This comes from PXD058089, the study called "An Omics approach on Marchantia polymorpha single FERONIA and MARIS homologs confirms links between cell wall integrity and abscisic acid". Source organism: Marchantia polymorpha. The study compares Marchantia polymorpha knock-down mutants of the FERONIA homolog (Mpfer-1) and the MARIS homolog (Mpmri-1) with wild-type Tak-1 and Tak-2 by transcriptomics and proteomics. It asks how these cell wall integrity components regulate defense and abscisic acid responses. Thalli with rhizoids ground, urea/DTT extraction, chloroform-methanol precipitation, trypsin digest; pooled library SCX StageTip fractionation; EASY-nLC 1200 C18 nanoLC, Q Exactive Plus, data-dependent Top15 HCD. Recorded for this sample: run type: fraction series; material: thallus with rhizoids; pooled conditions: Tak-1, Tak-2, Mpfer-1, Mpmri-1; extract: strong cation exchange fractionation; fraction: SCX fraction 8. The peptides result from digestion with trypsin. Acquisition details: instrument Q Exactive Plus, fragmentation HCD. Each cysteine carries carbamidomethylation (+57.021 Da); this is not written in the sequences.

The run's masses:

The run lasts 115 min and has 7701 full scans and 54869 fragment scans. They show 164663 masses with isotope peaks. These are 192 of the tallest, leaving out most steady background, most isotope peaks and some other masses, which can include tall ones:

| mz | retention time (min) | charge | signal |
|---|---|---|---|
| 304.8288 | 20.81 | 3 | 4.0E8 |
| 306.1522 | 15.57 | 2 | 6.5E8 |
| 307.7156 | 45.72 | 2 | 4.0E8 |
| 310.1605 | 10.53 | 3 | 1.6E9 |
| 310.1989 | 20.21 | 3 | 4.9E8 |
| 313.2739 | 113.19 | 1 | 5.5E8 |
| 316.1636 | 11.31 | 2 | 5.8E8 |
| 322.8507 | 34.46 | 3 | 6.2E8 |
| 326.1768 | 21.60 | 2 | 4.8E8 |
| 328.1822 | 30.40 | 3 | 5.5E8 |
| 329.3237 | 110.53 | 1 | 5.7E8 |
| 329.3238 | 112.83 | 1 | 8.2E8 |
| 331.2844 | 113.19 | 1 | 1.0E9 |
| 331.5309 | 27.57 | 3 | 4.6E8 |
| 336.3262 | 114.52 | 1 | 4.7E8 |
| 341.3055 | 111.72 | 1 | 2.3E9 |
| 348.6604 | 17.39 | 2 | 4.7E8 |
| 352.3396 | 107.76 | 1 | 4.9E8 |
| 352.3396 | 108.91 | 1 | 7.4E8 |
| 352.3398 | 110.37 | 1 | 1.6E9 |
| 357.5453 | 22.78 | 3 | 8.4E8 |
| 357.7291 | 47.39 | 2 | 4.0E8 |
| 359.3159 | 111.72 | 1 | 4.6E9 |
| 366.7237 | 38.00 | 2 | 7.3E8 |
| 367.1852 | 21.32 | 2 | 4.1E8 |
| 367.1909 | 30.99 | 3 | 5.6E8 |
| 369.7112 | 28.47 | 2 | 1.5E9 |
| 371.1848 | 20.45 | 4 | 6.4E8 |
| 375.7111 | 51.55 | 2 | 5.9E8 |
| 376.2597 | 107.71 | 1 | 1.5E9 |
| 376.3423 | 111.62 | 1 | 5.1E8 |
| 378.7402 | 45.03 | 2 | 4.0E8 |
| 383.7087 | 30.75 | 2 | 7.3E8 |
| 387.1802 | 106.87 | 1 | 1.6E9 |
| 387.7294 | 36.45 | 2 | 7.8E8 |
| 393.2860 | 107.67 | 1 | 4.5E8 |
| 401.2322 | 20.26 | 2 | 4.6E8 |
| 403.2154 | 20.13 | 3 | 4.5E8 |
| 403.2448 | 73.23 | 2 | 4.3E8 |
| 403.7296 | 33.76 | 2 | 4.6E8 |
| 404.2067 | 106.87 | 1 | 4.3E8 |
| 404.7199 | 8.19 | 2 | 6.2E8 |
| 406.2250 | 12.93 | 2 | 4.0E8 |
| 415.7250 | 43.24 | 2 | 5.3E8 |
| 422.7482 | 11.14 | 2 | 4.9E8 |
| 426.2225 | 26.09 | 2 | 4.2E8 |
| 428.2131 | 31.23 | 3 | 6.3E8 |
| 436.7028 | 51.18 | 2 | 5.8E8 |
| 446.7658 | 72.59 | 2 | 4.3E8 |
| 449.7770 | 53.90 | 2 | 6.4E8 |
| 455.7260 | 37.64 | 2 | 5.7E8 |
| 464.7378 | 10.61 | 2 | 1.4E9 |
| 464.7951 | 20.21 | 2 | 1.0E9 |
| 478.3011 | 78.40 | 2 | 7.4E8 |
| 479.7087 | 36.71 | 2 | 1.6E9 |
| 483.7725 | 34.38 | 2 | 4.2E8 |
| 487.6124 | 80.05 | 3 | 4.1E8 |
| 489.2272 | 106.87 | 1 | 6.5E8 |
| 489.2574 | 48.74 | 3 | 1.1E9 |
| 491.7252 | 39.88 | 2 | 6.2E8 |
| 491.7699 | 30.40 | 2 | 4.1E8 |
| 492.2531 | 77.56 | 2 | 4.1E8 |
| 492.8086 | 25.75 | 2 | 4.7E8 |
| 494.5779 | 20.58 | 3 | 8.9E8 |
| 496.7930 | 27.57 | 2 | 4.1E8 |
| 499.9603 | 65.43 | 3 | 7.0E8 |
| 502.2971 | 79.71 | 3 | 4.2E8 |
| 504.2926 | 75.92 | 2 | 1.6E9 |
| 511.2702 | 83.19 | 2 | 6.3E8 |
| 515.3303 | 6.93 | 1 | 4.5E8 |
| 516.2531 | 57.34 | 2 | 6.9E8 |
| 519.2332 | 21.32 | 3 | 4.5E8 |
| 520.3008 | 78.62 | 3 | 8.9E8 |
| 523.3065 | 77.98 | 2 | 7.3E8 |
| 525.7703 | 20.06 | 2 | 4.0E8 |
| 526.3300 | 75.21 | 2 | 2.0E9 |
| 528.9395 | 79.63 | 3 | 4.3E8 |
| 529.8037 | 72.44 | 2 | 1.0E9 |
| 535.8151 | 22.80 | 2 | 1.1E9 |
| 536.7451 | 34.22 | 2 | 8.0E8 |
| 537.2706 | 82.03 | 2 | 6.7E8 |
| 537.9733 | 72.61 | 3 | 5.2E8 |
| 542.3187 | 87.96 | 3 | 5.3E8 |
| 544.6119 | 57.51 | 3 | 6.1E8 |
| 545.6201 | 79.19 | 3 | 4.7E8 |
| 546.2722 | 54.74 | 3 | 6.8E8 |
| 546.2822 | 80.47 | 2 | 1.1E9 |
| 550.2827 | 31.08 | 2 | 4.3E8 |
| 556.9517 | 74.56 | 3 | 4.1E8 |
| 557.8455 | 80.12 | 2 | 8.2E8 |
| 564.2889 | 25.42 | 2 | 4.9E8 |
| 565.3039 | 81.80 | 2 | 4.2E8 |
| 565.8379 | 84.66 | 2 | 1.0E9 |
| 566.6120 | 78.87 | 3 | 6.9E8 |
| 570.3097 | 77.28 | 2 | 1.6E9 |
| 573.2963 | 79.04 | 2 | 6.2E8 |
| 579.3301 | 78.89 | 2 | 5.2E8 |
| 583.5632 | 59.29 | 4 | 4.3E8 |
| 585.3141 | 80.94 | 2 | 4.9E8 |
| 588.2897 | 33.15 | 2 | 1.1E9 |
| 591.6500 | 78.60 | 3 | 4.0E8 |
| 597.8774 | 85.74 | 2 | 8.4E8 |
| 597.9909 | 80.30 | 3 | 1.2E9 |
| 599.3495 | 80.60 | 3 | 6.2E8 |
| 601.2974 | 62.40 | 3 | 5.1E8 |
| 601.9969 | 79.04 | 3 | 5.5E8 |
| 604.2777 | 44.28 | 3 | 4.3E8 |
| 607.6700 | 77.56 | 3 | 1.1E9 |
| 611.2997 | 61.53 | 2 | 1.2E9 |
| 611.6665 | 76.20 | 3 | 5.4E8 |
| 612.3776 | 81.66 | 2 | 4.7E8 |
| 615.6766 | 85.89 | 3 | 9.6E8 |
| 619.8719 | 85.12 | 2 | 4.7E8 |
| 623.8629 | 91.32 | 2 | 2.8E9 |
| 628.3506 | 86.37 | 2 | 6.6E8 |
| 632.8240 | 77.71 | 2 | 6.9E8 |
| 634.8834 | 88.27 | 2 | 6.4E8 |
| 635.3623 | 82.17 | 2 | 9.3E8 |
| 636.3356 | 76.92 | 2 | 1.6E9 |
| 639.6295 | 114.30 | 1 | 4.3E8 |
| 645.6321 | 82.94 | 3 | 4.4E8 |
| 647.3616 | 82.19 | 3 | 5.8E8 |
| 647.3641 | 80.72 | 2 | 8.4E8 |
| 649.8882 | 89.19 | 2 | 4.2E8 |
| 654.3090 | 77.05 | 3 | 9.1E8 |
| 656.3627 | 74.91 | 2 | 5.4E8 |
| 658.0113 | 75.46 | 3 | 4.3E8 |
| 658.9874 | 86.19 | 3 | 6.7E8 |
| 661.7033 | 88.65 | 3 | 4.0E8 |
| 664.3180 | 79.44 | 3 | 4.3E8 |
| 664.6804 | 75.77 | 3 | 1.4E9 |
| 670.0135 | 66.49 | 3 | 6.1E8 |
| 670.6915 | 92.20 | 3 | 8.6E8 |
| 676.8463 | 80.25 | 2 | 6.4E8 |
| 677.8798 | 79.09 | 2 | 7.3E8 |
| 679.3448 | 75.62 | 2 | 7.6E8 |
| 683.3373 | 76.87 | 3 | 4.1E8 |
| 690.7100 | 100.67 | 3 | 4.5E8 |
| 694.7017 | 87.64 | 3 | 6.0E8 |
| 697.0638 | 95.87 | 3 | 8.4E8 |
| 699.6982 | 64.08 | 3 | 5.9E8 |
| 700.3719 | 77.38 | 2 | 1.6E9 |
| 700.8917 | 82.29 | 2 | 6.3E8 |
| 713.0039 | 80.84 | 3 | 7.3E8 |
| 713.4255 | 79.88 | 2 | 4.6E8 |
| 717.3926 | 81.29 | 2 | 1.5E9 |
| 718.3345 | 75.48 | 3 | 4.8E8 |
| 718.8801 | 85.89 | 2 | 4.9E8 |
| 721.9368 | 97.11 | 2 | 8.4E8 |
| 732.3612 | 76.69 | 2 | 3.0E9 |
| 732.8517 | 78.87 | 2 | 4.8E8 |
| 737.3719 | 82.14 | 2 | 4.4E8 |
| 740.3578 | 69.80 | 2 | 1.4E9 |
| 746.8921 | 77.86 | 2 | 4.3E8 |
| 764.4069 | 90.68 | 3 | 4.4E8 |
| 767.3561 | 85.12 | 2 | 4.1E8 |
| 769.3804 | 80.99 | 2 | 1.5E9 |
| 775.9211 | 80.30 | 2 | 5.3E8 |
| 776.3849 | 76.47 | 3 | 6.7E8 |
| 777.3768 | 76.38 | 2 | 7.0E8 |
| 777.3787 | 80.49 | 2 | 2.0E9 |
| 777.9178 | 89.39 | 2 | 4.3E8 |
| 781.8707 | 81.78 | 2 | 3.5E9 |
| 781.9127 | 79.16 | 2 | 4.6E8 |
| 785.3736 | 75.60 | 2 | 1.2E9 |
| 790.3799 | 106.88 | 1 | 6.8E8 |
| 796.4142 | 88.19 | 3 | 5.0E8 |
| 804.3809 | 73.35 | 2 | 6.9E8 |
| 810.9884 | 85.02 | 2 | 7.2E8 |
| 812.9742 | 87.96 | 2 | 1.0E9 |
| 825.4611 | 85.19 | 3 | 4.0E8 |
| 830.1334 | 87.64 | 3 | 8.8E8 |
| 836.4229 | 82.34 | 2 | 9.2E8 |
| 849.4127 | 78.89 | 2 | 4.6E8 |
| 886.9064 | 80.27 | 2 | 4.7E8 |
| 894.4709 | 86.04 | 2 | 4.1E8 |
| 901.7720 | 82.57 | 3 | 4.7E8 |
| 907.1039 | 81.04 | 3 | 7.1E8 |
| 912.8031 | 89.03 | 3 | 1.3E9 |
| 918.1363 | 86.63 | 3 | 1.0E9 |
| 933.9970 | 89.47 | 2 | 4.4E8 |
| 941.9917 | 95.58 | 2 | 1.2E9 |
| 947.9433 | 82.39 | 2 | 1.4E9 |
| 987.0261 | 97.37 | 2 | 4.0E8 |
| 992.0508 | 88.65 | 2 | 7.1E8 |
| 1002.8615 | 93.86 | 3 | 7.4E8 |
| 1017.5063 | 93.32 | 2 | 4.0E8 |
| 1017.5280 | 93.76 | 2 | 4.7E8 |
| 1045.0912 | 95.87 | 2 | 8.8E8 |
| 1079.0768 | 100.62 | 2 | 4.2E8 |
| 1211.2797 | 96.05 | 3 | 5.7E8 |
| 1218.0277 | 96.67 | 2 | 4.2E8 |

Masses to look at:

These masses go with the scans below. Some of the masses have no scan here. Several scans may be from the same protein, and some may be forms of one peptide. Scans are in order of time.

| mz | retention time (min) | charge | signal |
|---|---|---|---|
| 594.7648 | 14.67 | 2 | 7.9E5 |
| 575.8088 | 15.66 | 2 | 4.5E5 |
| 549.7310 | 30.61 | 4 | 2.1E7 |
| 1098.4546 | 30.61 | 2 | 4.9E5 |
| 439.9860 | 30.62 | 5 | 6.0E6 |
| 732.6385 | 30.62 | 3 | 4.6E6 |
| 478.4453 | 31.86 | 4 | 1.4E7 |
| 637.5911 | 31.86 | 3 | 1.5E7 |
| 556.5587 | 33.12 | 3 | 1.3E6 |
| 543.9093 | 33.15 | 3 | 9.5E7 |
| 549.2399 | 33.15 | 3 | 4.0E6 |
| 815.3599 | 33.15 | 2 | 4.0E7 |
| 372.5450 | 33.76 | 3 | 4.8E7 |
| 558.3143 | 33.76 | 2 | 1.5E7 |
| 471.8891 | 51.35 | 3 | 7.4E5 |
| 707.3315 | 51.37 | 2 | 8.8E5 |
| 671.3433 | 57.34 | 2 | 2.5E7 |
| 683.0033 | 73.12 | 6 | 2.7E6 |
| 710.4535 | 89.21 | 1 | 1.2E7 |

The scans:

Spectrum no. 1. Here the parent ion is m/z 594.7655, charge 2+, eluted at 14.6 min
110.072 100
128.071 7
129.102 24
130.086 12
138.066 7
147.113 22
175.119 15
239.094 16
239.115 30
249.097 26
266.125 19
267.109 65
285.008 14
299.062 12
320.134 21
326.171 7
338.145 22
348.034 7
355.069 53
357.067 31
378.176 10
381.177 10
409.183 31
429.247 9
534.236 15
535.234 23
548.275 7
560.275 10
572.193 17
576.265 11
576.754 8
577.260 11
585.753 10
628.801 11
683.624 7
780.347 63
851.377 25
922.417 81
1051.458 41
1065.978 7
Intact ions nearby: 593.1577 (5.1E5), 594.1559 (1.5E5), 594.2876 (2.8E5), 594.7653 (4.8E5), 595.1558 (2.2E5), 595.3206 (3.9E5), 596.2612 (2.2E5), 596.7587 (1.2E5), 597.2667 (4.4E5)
Peak annotations: y(1) at 175.119, y(6) at 780.347, y(7) at 851.377, y(8) at 922.417, y(9) at 1051.458, b(2) at 267.109, b(3) at 338.145, b(4) at 409.183, b(2)-H2O at 249.097, b(3)-H2O at 320.134, a(2) at 239.115, precursor-H2O^2+ at 585.753, H immonium at 110.072
Top candidate: HEAAPGQYCR
Confidence in the match: confident

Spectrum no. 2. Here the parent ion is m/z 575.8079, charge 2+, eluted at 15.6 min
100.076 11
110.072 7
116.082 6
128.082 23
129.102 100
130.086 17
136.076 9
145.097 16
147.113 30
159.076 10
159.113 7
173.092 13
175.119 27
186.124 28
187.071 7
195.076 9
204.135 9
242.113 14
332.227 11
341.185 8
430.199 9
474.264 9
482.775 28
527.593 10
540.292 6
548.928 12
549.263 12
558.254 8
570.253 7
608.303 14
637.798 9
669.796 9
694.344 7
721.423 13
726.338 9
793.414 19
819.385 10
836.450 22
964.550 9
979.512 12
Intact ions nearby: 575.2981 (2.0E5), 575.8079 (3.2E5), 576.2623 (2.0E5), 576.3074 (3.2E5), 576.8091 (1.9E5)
Peak annotations: no assignments
Top candidate: unknown

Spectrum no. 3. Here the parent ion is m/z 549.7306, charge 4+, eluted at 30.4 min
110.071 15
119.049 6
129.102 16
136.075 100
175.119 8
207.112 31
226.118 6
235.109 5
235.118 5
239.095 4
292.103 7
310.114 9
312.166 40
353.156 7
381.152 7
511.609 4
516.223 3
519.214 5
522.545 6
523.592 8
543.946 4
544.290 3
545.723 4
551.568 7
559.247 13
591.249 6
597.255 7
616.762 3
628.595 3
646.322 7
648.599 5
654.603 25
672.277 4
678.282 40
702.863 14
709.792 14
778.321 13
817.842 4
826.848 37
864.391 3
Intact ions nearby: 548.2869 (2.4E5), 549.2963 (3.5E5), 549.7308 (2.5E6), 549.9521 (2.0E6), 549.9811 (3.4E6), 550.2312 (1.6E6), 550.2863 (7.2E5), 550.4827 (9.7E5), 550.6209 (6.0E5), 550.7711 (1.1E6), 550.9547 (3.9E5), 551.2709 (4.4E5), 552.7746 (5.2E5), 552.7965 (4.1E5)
Peak annotations: y(1) at 175.119, y(4)^2+ at 312.166, y(8)^2+ at 559.247, y(9)^2+ at 616.762, y(11)^2+ at 709.792, y(12)^3+ at 519.214, y(13)^2+ at 826.848, y(13)^3+ at 551.568, y(14)^3+ at 597.255, y(16)^3+ at 654.603, y(17)^3+ at 678.282, b(2) at 235.109, b(7) at 778.321, y(10)-H2O^2+ at 672.277, y(13)-H2O^2+ at 817.842, a(2) at 207.112, int(HP) at 235.118, int(GDH) at 310.114, int(AGDH) at 381.152, H immonium at 110.071, Y immonium at 136.075
Top candidate: YAGDHPHGEDYSEDYRER
Confidence in the match: confident

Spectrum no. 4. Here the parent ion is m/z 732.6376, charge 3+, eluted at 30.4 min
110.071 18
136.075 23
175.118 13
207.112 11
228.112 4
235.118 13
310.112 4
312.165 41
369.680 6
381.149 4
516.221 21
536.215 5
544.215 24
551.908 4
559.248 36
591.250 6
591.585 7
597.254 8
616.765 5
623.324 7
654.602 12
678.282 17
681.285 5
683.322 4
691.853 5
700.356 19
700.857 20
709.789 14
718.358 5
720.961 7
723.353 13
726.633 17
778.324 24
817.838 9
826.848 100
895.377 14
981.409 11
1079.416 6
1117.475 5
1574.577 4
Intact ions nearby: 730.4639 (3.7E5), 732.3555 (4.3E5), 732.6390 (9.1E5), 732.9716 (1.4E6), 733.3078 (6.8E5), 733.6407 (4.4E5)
The same neutral mass as scan 3, in a different charge state and at about the same time. The peaks in common include that scan's y(1), y(4)^2+, y(8)^2+, y(9)^2+, y(11)^2+, y(13)^2+, y(16)^3+ and y(17)^3+.
Peak annotations: y(1) at 175.118, y(4) at 623.324, y(4)^2+ at 312.165, y(5)^2+ at 369.680, y(8)^2+ at 559.248, y(9)^2+ at 616.765, y(10)^2+ at 681.285, y(11)^2+ at 709.789, y(13)^2+ at 826.848, y(14)^2+ at 895.377, y(16)^2+ at 981.409, y(16)^3+ at 654.602, y(17)^3+ at 678.282, b(5) at 544.215, b(7) at 778.324, b(10) at 1079.416, y(13)-H2O^2+ at 817.838, a(2) at 207.112, a(5) at 516.221, precursor-H2O^3+ at 726.633, int(HP) at 235.118, int(GDH) at 310.112, int(AGDH) at 381.149, H immonium at 110.071, Y immonium at 136.075
Top candidate: YAGDHPHGEDYSEDYRER
Confidence in the match: confident

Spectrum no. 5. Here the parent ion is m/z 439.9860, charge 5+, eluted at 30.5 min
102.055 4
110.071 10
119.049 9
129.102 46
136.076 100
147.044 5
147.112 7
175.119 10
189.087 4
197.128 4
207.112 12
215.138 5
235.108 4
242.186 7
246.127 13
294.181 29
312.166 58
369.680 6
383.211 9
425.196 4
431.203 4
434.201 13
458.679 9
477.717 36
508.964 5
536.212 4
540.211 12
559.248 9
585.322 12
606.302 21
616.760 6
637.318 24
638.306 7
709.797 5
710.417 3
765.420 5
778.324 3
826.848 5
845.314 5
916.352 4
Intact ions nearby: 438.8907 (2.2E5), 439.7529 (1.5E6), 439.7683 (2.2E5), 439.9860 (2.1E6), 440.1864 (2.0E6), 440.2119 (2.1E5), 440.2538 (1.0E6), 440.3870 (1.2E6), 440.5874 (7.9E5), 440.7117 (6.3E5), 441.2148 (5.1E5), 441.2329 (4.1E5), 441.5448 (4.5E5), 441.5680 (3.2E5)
Same neutral mass as scan 3, at another charge and at about the same time. Shared peaks include that scan's b(2), b(7), y(1), y(4)^2+, y(8)^2+, y(9)^2+, y(11)^2+ and y(13)^2+.
Peak annotations: y(1) at 175.119, y(4)^2+ at 312.166, y(5)^2+ at 369.680, y(6)^2+ at 434.201, y(7)^2+ at 477.717, y(8)^2+ at 559.248, y(9)^2+ at 616.760, y(11)^2+ at 709.797, y(13)^2+ at 826.848, b(2) at 235.108, b(7) at 778.324, b(10)^2+ at 540.211, y(4)-NH3 at 606.302, y(6)-H2O^2+ at 425.196, a(2) at 207.112, int(PHGED) at 536.212, E immonium at 102.055, H immonium at 110.071, Y immonium at 136.076
Top candidate: YAGDHPHGEDYSEDYRER
Confidence in the match: confident

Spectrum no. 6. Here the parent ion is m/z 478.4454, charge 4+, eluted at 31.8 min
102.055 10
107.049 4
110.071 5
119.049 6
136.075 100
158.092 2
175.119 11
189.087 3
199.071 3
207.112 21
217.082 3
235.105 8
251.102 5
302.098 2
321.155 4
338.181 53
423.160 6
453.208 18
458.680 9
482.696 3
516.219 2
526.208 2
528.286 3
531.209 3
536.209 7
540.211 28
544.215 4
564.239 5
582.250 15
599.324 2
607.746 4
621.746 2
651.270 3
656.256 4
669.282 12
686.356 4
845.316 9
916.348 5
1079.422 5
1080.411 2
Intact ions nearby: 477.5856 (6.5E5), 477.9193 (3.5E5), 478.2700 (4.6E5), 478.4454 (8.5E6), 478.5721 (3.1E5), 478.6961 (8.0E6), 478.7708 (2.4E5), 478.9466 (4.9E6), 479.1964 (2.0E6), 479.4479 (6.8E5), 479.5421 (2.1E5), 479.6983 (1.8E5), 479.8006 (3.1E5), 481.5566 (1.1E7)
Relative to scan 4, this peptide measures about 285.14 Da lighter. Recurring here: that scan's b(5), b(10) and y(1). Moved by the same mass: scan 4's y(4) to 338.181 (y(2) here).
Peak annotations: y(1) at 175.119, y(2) at 338.181, y(3) at 453.208, y(4) at 582.250, y(5) at 669.282, b(2) at 235.105, b(5) at 544.215, b(9)^2+ at 482.696, b(10) at 1079.422, b(10)^2+ at 540.211, b(11)^2+ at 621.746, y(1)-NH3 at 158.092, y(2)-NH3 at 321.155, y(4)-H2O at 564.239, y(5)-H2O at 651.270, b(5)-H2O at 526.208, b(10)-H2O^2+ at 531.209, b(12)-H2O^2+ at 656.256, a(2) at 207.112, a(5) at 516.219, int(SE-CO) at 189.087, int(SE-H2O) at 199.071, int(SE) at 217.082, int(YS) at 251.102, int(GED) at 302.098, int(PHGED) at 536.209, E immonium at 102.055, H immonium at 110.071, Y immonium at 136.075
Top candidate: YAGDHPHGEDYSEDYR
Confidence in the match: confident

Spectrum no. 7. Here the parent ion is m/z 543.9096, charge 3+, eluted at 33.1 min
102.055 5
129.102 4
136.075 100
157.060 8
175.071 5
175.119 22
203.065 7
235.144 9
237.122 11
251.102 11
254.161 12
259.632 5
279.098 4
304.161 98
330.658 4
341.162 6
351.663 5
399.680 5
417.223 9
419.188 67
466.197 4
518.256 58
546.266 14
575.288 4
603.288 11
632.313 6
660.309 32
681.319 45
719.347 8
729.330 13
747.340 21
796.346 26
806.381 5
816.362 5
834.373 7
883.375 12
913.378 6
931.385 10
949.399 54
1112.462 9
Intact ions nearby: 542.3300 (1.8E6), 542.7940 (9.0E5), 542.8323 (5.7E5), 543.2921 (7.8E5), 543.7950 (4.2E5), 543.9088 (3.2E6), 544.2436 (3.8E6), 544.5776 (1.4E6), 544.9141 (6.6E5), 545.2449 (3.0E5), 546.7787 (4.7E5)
Peak annotations: y(1) at 175.119, y(2) at 304.161, y(3) at 419.188, y(4) at 518.256, y(4)^2+ at 259.632, y(5) at 681.319, y(5)^2+ at 341.162, y(6) at 796.346, y(7) at 883.375, b(2) at 254.161, b(3) at 417.223, b(4) at 546.266, b(5) at 603.288, b(6) at 660.309, b(6)^2+ at 330.658, b(7) at 747.340, b(8) at 834.373, b(9) at 949.399, b(10) at 1112.462, b(7)-H2O at 729.330, b(8)-H2O at 816.362, b(9)-H2O at 931.385, b(9)-H2O^2+ at 466.197, a(6) at 632.313, a(7) at 719.347, a(8) at 806.381, int(SS-H2O) at 157.060, int(SS) at 175.071, int(SD) at 203.065, int(DY-CO) at 251.102, int(DY) at 279.098, E immonium at 102.055, Y immonium at 136.075
Top candidate: RPYEGGSSDYVDER
Confidence in the match: confident

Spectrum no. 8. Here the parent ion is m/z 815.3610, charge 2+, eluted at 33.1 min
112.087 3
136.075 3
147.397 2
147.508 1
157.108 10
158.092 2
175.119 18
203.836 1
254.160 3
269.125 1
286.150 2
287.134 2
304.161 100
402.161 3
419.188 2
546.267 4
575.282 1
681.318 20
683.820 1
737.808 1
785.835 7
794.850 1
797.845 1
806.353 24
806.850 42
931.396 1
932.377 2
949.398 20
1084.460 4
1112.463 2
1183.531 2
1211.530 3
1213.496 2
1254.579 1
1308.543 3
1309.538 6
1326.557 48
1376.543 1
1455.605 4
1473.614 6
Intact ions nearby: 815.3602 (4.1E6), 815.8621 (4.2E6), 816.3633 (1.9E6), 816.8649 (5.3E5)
The same neutral mass as scan 7, in a different charge state and at about the same time. Shared peaks include scan 7's b(2), b(4), b(9), b(10), y(1), y(2), y(3) and y(5).
Peak annotations: y(1) at 175.119, y(2) at 304.161, y(3) at 419.188, y(5) at 681.318, y(10) at 1084.460, y(11) at 1213.496, y(13) at 1473.614, b(2) at 254.160, b(4) at 546.267, b(9) at 949.398, b(10) at 1112.463, b(11) at 1211.530, b(12) at 1326.557, b(13) at 1455.605, y(1)-H2O at 157.108, y(1)-NH3 at 158.092, y(2)-H2O at 286.150, y(2)-NH3 at 287.134, y(3)-NH3 at 402.161, b(9)-H2O at 931.396, b(9)-NH3 at 932.377, b(12)-H2O at 1308.543, b(12)-NH3 at 1309.538, a(11) at 1183.531, precursor-H2O^2+ at 806.353, precursor-NH3^2+ at 806.850, R-NH3 immonium at 112.087, Y immonium at 136.075
Top candidate: RPYEGGSSDYVDER
Confidence in the match: confident

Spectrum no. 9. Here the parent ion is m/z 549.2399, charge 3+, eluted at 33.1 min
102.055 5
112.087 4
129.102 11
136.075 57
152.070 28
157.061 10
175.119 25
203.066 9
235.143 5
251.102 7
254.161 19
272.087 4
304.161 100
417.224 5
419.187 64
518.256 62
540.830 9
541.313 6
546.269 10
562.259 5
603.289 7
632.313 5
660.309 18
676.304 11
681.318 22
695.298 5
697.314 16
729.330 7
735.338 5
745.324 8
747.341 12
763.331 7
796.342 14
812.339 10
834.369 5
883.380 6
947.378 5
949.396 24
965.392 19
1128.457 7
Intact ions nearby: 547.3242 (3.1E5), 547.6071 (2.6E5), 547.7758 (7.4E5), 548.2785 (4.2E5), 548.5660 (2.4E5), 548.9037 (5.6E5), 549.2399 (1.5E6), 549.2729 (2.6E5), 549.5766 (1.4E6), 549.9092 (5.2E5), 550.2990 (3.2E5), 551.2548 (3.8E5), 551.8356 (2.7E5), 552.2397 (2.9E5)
Peak annotations: no assignments
Top candidate: no reliable match

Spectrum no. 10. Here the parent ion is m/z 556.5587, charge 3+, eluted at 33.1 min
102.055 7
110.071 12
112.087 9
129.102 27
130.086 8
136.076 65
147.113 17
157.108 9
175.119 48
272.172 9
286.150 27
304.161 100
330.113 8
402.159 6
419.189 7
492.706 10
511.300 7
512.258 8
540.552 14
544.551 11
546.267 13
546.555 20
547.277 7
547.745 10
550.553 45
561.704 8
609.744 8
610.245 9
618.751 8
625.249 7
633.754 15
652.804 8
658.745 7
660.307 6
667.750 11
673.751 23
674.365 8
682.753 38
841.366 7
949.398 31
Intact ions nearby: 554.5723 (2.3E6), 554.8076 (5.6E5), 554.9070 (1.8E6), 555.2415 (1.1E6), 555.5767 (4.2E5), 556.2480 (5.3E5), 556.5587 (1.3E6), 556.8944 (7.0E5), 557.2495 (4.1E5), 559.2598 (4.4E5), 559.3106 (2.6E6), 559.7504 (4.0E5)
Peak annotations: y(1) at 175.119, y(2) at 304.161, y(3) at 419.189, y(10)^2+ at 561.704, b(4) at 546.267, b(6) at 660.307, b(11)^2+ at 625.249, b(12)^2+ at 682.753, y(1)-H2O at 157.108, y(2)-H2O at 286.150, y(3)-NH3 at 402.159, b(12)-H2O^2+ at 673.751, precursor-H2O^3+ at 550.553, E immonium at 102.055, R-NH3 immonium at 112.087, Y immonium at 136.076
Top candidate: RPYEGGSSDYVDER and a calcium ion in place of two protons (+37.947 Da), position not fixed by the fragments
Confidence in the match: tentative

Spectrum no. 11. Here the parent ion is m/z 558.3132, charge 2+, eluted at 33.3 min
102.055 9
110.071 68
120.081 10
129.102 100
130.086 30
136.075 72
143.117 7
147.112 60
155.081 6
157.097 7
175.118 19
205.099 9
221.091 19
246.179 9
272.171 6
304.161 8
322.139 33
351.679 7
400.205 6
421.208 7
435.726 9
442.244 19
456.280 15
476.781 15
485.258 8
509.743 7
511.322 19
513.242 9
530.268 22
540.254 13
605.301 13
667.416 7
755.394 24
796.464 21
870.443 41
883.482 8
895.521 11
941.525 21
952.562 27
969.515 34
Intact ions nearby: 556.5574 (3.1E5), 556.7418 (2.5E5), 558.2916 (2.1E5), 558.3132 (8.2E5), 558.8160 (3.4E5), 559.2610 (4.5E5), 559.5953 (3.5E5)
Peak annotations: y(1) at 147.112, y(2) at 246.179, y(5) at 511.322, y(6) at 667.416, y(7) at 796.464, y(8) at 895.521, y(9) at 952.562, y(9)^2+ at 476.781, b(2) at 221.091, b(5) at 605.301, b(6)^2+ at 351.679, b(7)^2+ at 400.205, b(8) at 870.443, b(8)^2+ at 435.726, b(9) at 969.515, b(9)^2+ at 485.258, y(1)-H2O at 129.102, y(1)-NH3 at 130.086, int(GV) at 157.097, E immonium at 102.055, Y immonium at 136.075
Top candidate: YGVERPPAVK
Confidence in the match: confident

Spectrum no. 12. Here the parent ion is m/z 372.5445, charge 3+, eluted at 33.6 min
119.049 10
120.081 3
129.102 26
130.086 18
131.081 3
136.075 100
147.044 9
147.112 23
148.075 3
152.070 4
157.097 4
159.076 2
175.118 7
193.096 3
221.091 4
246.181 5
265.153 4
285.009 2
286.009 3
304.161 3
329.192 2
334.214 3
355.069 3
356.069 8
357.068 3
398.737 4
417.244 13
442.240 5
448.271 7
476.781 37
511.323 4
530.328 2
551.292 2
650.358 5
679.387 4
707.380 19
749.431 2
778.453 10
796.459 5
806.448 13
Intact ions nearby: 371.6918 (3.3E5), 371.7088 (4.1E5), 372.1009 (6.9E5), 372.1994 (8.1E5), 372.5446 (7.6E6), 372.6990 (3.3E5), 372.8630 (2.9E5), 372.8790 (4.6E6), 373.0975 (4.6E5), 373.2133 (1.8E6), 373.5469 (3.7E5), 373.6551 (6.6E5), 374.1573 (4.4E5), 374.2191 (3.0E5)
Same neutral mass as scan 11, at another charge and at about the same time. The peaks in common include that scan's b(2), y(1), y(2), y(5), y(7) and y(9)^2+.
Peak annotations: y(1) at 147.112, y(2) at 246.181, y(5) at 511.323, y(6)^2+ at 334.214, y(7) at 796.459, y(7)^2+ at 398.737, y(8)^2+ at 448.271, y(9)^2+ at 476.781, b(2) at 221.091, y(1)-H2O at 129.102, y(1)-NH3 at 130.086, y(7)-H2O at 778.453, a(2) at 193.096, int(GV) at 157.097, int(GVER) at 442.240, Y immonium at 136.075
Top candidate: YGVERPPAVK
Confidence in the match: confident

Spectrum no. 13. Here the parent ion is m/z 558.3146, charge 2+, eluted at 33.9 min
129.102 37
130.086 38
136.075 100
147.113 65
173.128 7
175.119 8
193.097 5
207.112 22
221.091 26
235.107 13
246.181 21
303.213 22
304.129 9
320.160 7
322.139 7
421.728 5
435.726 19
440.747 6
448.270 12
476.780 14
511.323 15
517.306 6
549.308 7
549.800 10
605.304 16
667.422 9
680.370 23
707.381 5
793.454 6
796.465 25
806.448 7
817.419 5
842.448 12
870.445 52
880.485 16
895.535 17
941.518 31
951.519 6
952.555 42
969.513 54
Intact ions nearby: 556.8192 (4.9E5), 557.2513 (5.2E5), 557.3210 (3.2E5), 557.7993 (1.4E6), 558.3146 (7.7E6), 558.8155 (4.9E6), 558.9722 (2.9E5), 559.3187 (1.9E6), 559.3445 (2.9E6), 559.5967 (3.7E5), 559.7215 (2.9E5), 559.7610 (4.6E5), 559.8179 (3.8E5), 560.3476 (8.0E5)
Same precursor as scan 11. Shared peaks include that scan's y(1), y(2), y(5), y(6), y(7), y(8), y(9) and y(9)^2+.
Peak annotations: y(1) at 147.113, y(2) at 246.181, y(5) at 511.323, y(6) at 667.422, y(7) at 796.465, y(8) at 895.535, y(8)^2+ at 448.270, y(9) at 952.555, y(9)^2+ at 476.780, b(2) at 221.091, b(3) at 320.160, b(5) at 605.304, b(8) at 870.445, b(8)^2+ at 435.726, b(9) at 969.513, y(1)-H2O at 129.102, y(1)-NH3 at 130.086, a(2) at 193.097, a(8) at 842.448, a(9) at 941.518, precursor-H2O^2+ at 549.308, precursor-NH3^2+ at 549.800, Y immonium at 136.075
Top candidate: YGVERPPAVK
Confidence in the match: confident

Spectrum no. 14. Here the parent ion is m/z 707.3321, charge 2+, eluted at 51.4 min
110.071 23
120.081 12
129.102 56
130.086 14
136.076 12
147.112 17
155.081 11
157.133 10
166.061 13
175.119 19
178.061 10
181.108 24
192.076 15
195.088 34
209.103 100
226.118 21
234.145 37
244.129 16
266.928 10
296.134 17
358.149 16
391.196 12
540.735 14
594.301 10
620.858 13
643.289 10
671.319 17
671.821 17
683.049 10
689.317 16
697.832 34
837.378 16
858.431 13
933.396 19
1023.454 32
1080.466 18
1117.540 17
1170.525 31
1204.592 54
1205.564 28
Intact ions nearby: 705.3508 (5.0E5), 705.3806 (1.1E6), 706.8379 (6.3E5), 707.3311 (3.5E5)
Peak annotations: y(1) at 175.119, y(4) at 594.301, y(6) at 837.378, y(7) at 1023.454, y(8) at 1170.525, b(2) at 244.129, b(3) at 391.196, b(2)-H2O at 226.118, F immonium at 120.081, Y immonium at 136.076
Top candidate: DKFWNEYQQR
Confidence in the match: fairly confident

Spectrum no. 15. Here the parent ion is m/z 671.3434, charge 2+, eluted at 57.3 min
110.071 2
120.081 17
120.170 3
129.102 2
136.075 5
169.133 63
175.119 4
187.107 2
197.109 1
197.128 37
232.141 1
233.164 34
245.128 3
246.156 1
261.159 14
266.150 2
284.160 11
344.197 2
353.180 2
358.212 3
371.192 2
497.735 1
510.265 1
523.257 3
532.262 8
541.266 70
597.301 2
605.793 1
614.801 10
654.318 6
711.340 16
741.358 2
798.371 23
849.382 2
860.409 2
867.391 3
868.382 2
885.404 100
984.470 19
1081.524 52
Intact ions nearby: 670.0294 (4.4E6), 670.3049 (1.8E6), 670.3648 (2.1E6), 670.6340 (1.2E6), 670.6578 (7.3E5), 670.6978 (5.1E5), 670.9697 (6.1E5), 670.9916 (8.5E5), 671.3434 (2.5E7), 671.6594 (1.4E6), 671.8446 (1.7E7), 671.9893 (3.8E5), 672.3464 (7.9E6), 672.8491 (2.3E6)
Peak annotations: y(1) at 175.119, y(2) at 246.156, y(4) at 510.265, y(5) at 597.301, y(6) at 654.318, y(7) at 711.340, y(8) at 798.371, y(9) at 885.404, y(10) at 984.470, y(11) at 1081.524, y(11)^2+ at 541.266, y(12)^2+ at 614.801, b(2) at 261.159, b(3) at 358.212, y(9)-H2O at 867.391, y(9)-NH3 at 868.382, y(11)-H2O^2+ at 532.262, y(12)-H2O^2+ at 605.793, a(2) at 233.164, int(PV-CO) at 169.133, int(VS) at 187.107, int(PV) at 197.128, int(FP) at 245.128, int(PVS-H2O) at 266.150, int(PVS) at 284.160, int(FPV) at 344.197, int(PVSS) at 371.192, F immonium at 120.081, Y immonium at 136.075
Top candidate: IFPVSSGGSTYAR
Confidence in the match: confident

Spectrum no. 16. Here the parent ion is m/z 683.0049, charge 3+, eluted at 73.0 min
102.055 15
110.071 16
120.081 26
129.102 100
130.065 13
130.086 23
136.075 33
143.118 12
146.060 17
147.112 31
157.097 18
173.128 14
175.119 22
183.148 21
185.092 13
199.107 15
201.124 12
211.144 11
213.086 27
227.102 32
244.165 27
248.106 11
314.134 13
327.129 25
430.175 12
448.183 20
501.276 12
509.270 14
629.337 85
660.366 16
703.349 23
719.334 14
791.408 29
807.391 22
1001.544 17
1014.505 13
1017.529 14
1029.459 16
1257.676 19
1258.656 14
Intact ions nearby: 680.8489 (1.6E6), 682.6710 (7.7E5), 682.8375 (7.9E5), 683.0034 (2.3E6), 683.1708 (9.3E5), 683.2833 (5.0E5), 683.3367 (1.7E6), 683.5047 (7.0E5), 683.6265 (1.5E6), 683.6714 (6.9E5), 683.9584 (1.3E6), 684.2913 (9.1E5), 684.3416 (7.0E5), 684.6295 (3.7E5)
Peak annotations: no assignments
Top candidate: unassigned

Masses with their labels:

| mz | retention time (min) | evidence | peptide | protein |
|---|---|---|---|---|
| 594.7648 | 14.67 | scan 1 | HEAAPGQYCR | Hcy-binding domain-containing protein (A0A176WP99) |
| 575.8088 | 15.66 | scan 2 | unassigned | - |
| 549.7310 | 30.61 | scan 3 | YAGDHPHGEDYSEDYRER | Uncharacterized protein (A0A176VIS7) |
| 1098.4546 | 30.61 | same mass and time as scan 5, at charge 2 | YAGDHPHGEDYSEDYRER | Uncharacterized protein (A0A176VIS7) |
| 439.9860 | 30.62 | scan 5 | YAGDHPHGEDYSEDYRER | Uncharacterized protein (A0A176VIS7) |
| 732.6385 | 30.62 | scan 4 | YAGDHPHGEDYSEDYRER | Uncharacterized protein (A0A176VIS7) |
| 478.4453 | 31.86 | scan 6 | YAGDHPHGEDYSEDYR | Uncharacterized protein (A0A176VIS7) |
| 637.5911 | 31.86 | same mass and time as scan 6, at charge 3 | YAGDHPHGEDYSEDYR | Uncharacterized protein (A0A176VIS7) |
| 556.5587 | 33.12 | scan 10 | RPYEGGSSDYVDER and a calcium ion in place of two protons (+37.947 Da), position not fixed by the fragments (only a guess) | Uncharacterized protein (A0A176VIS7), if the peptide is right |
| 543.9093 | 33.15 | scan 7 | RPYEGGSSDYVDER | Uncharacterized protein (A0A176VIS7) |
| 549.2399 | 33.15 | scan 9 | unassigned | - |
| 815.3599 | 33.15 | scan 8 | RPYEGGSSDYVDER | Uncharacterized protein (A0A176VIS7) |
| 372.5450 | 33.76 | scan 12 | YGVERPPAVK | Uncharacterized protein (A0A176VIS7) |
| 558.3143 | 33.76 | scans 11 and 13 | YGVERPPAVK | Uncharacterized protein (A0A176VIS7) |
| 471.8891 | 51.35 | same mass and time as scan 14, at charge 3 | DKFWNEYQQR | Hcy-binding domain-containing protein (A0A176WP99) |
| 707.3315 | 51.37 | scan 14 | DKFWNEYQQR | Hcy-binding domain-containing protein (A0A176WP99) |
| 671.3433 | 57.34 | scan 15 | IFPVSSGGSTYAR | Uncharacterized protein (A0A176VIS7) |
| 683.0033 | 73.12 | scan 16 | unassigned | - |
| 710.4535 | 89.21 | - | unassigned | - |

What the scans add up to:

- Scans 1 and 14: 2 peptides of Hcy-binding domain-containing protein (AXG93_4875s1120, A0A176WP99). These scans cover residues 116-125 and 129-138 of its 345 residues.
- Scans 3, 4, 5, 6, 7, 8, 11, 12, 13 and 15: 5 peptides of Uncharacterized protein (AXG93_203s1140, A0A176VIS7). These scans cover residues 187-204, 211-220, 235-247 and 298-311 of its 315 residues. Scan 10 may belong here too.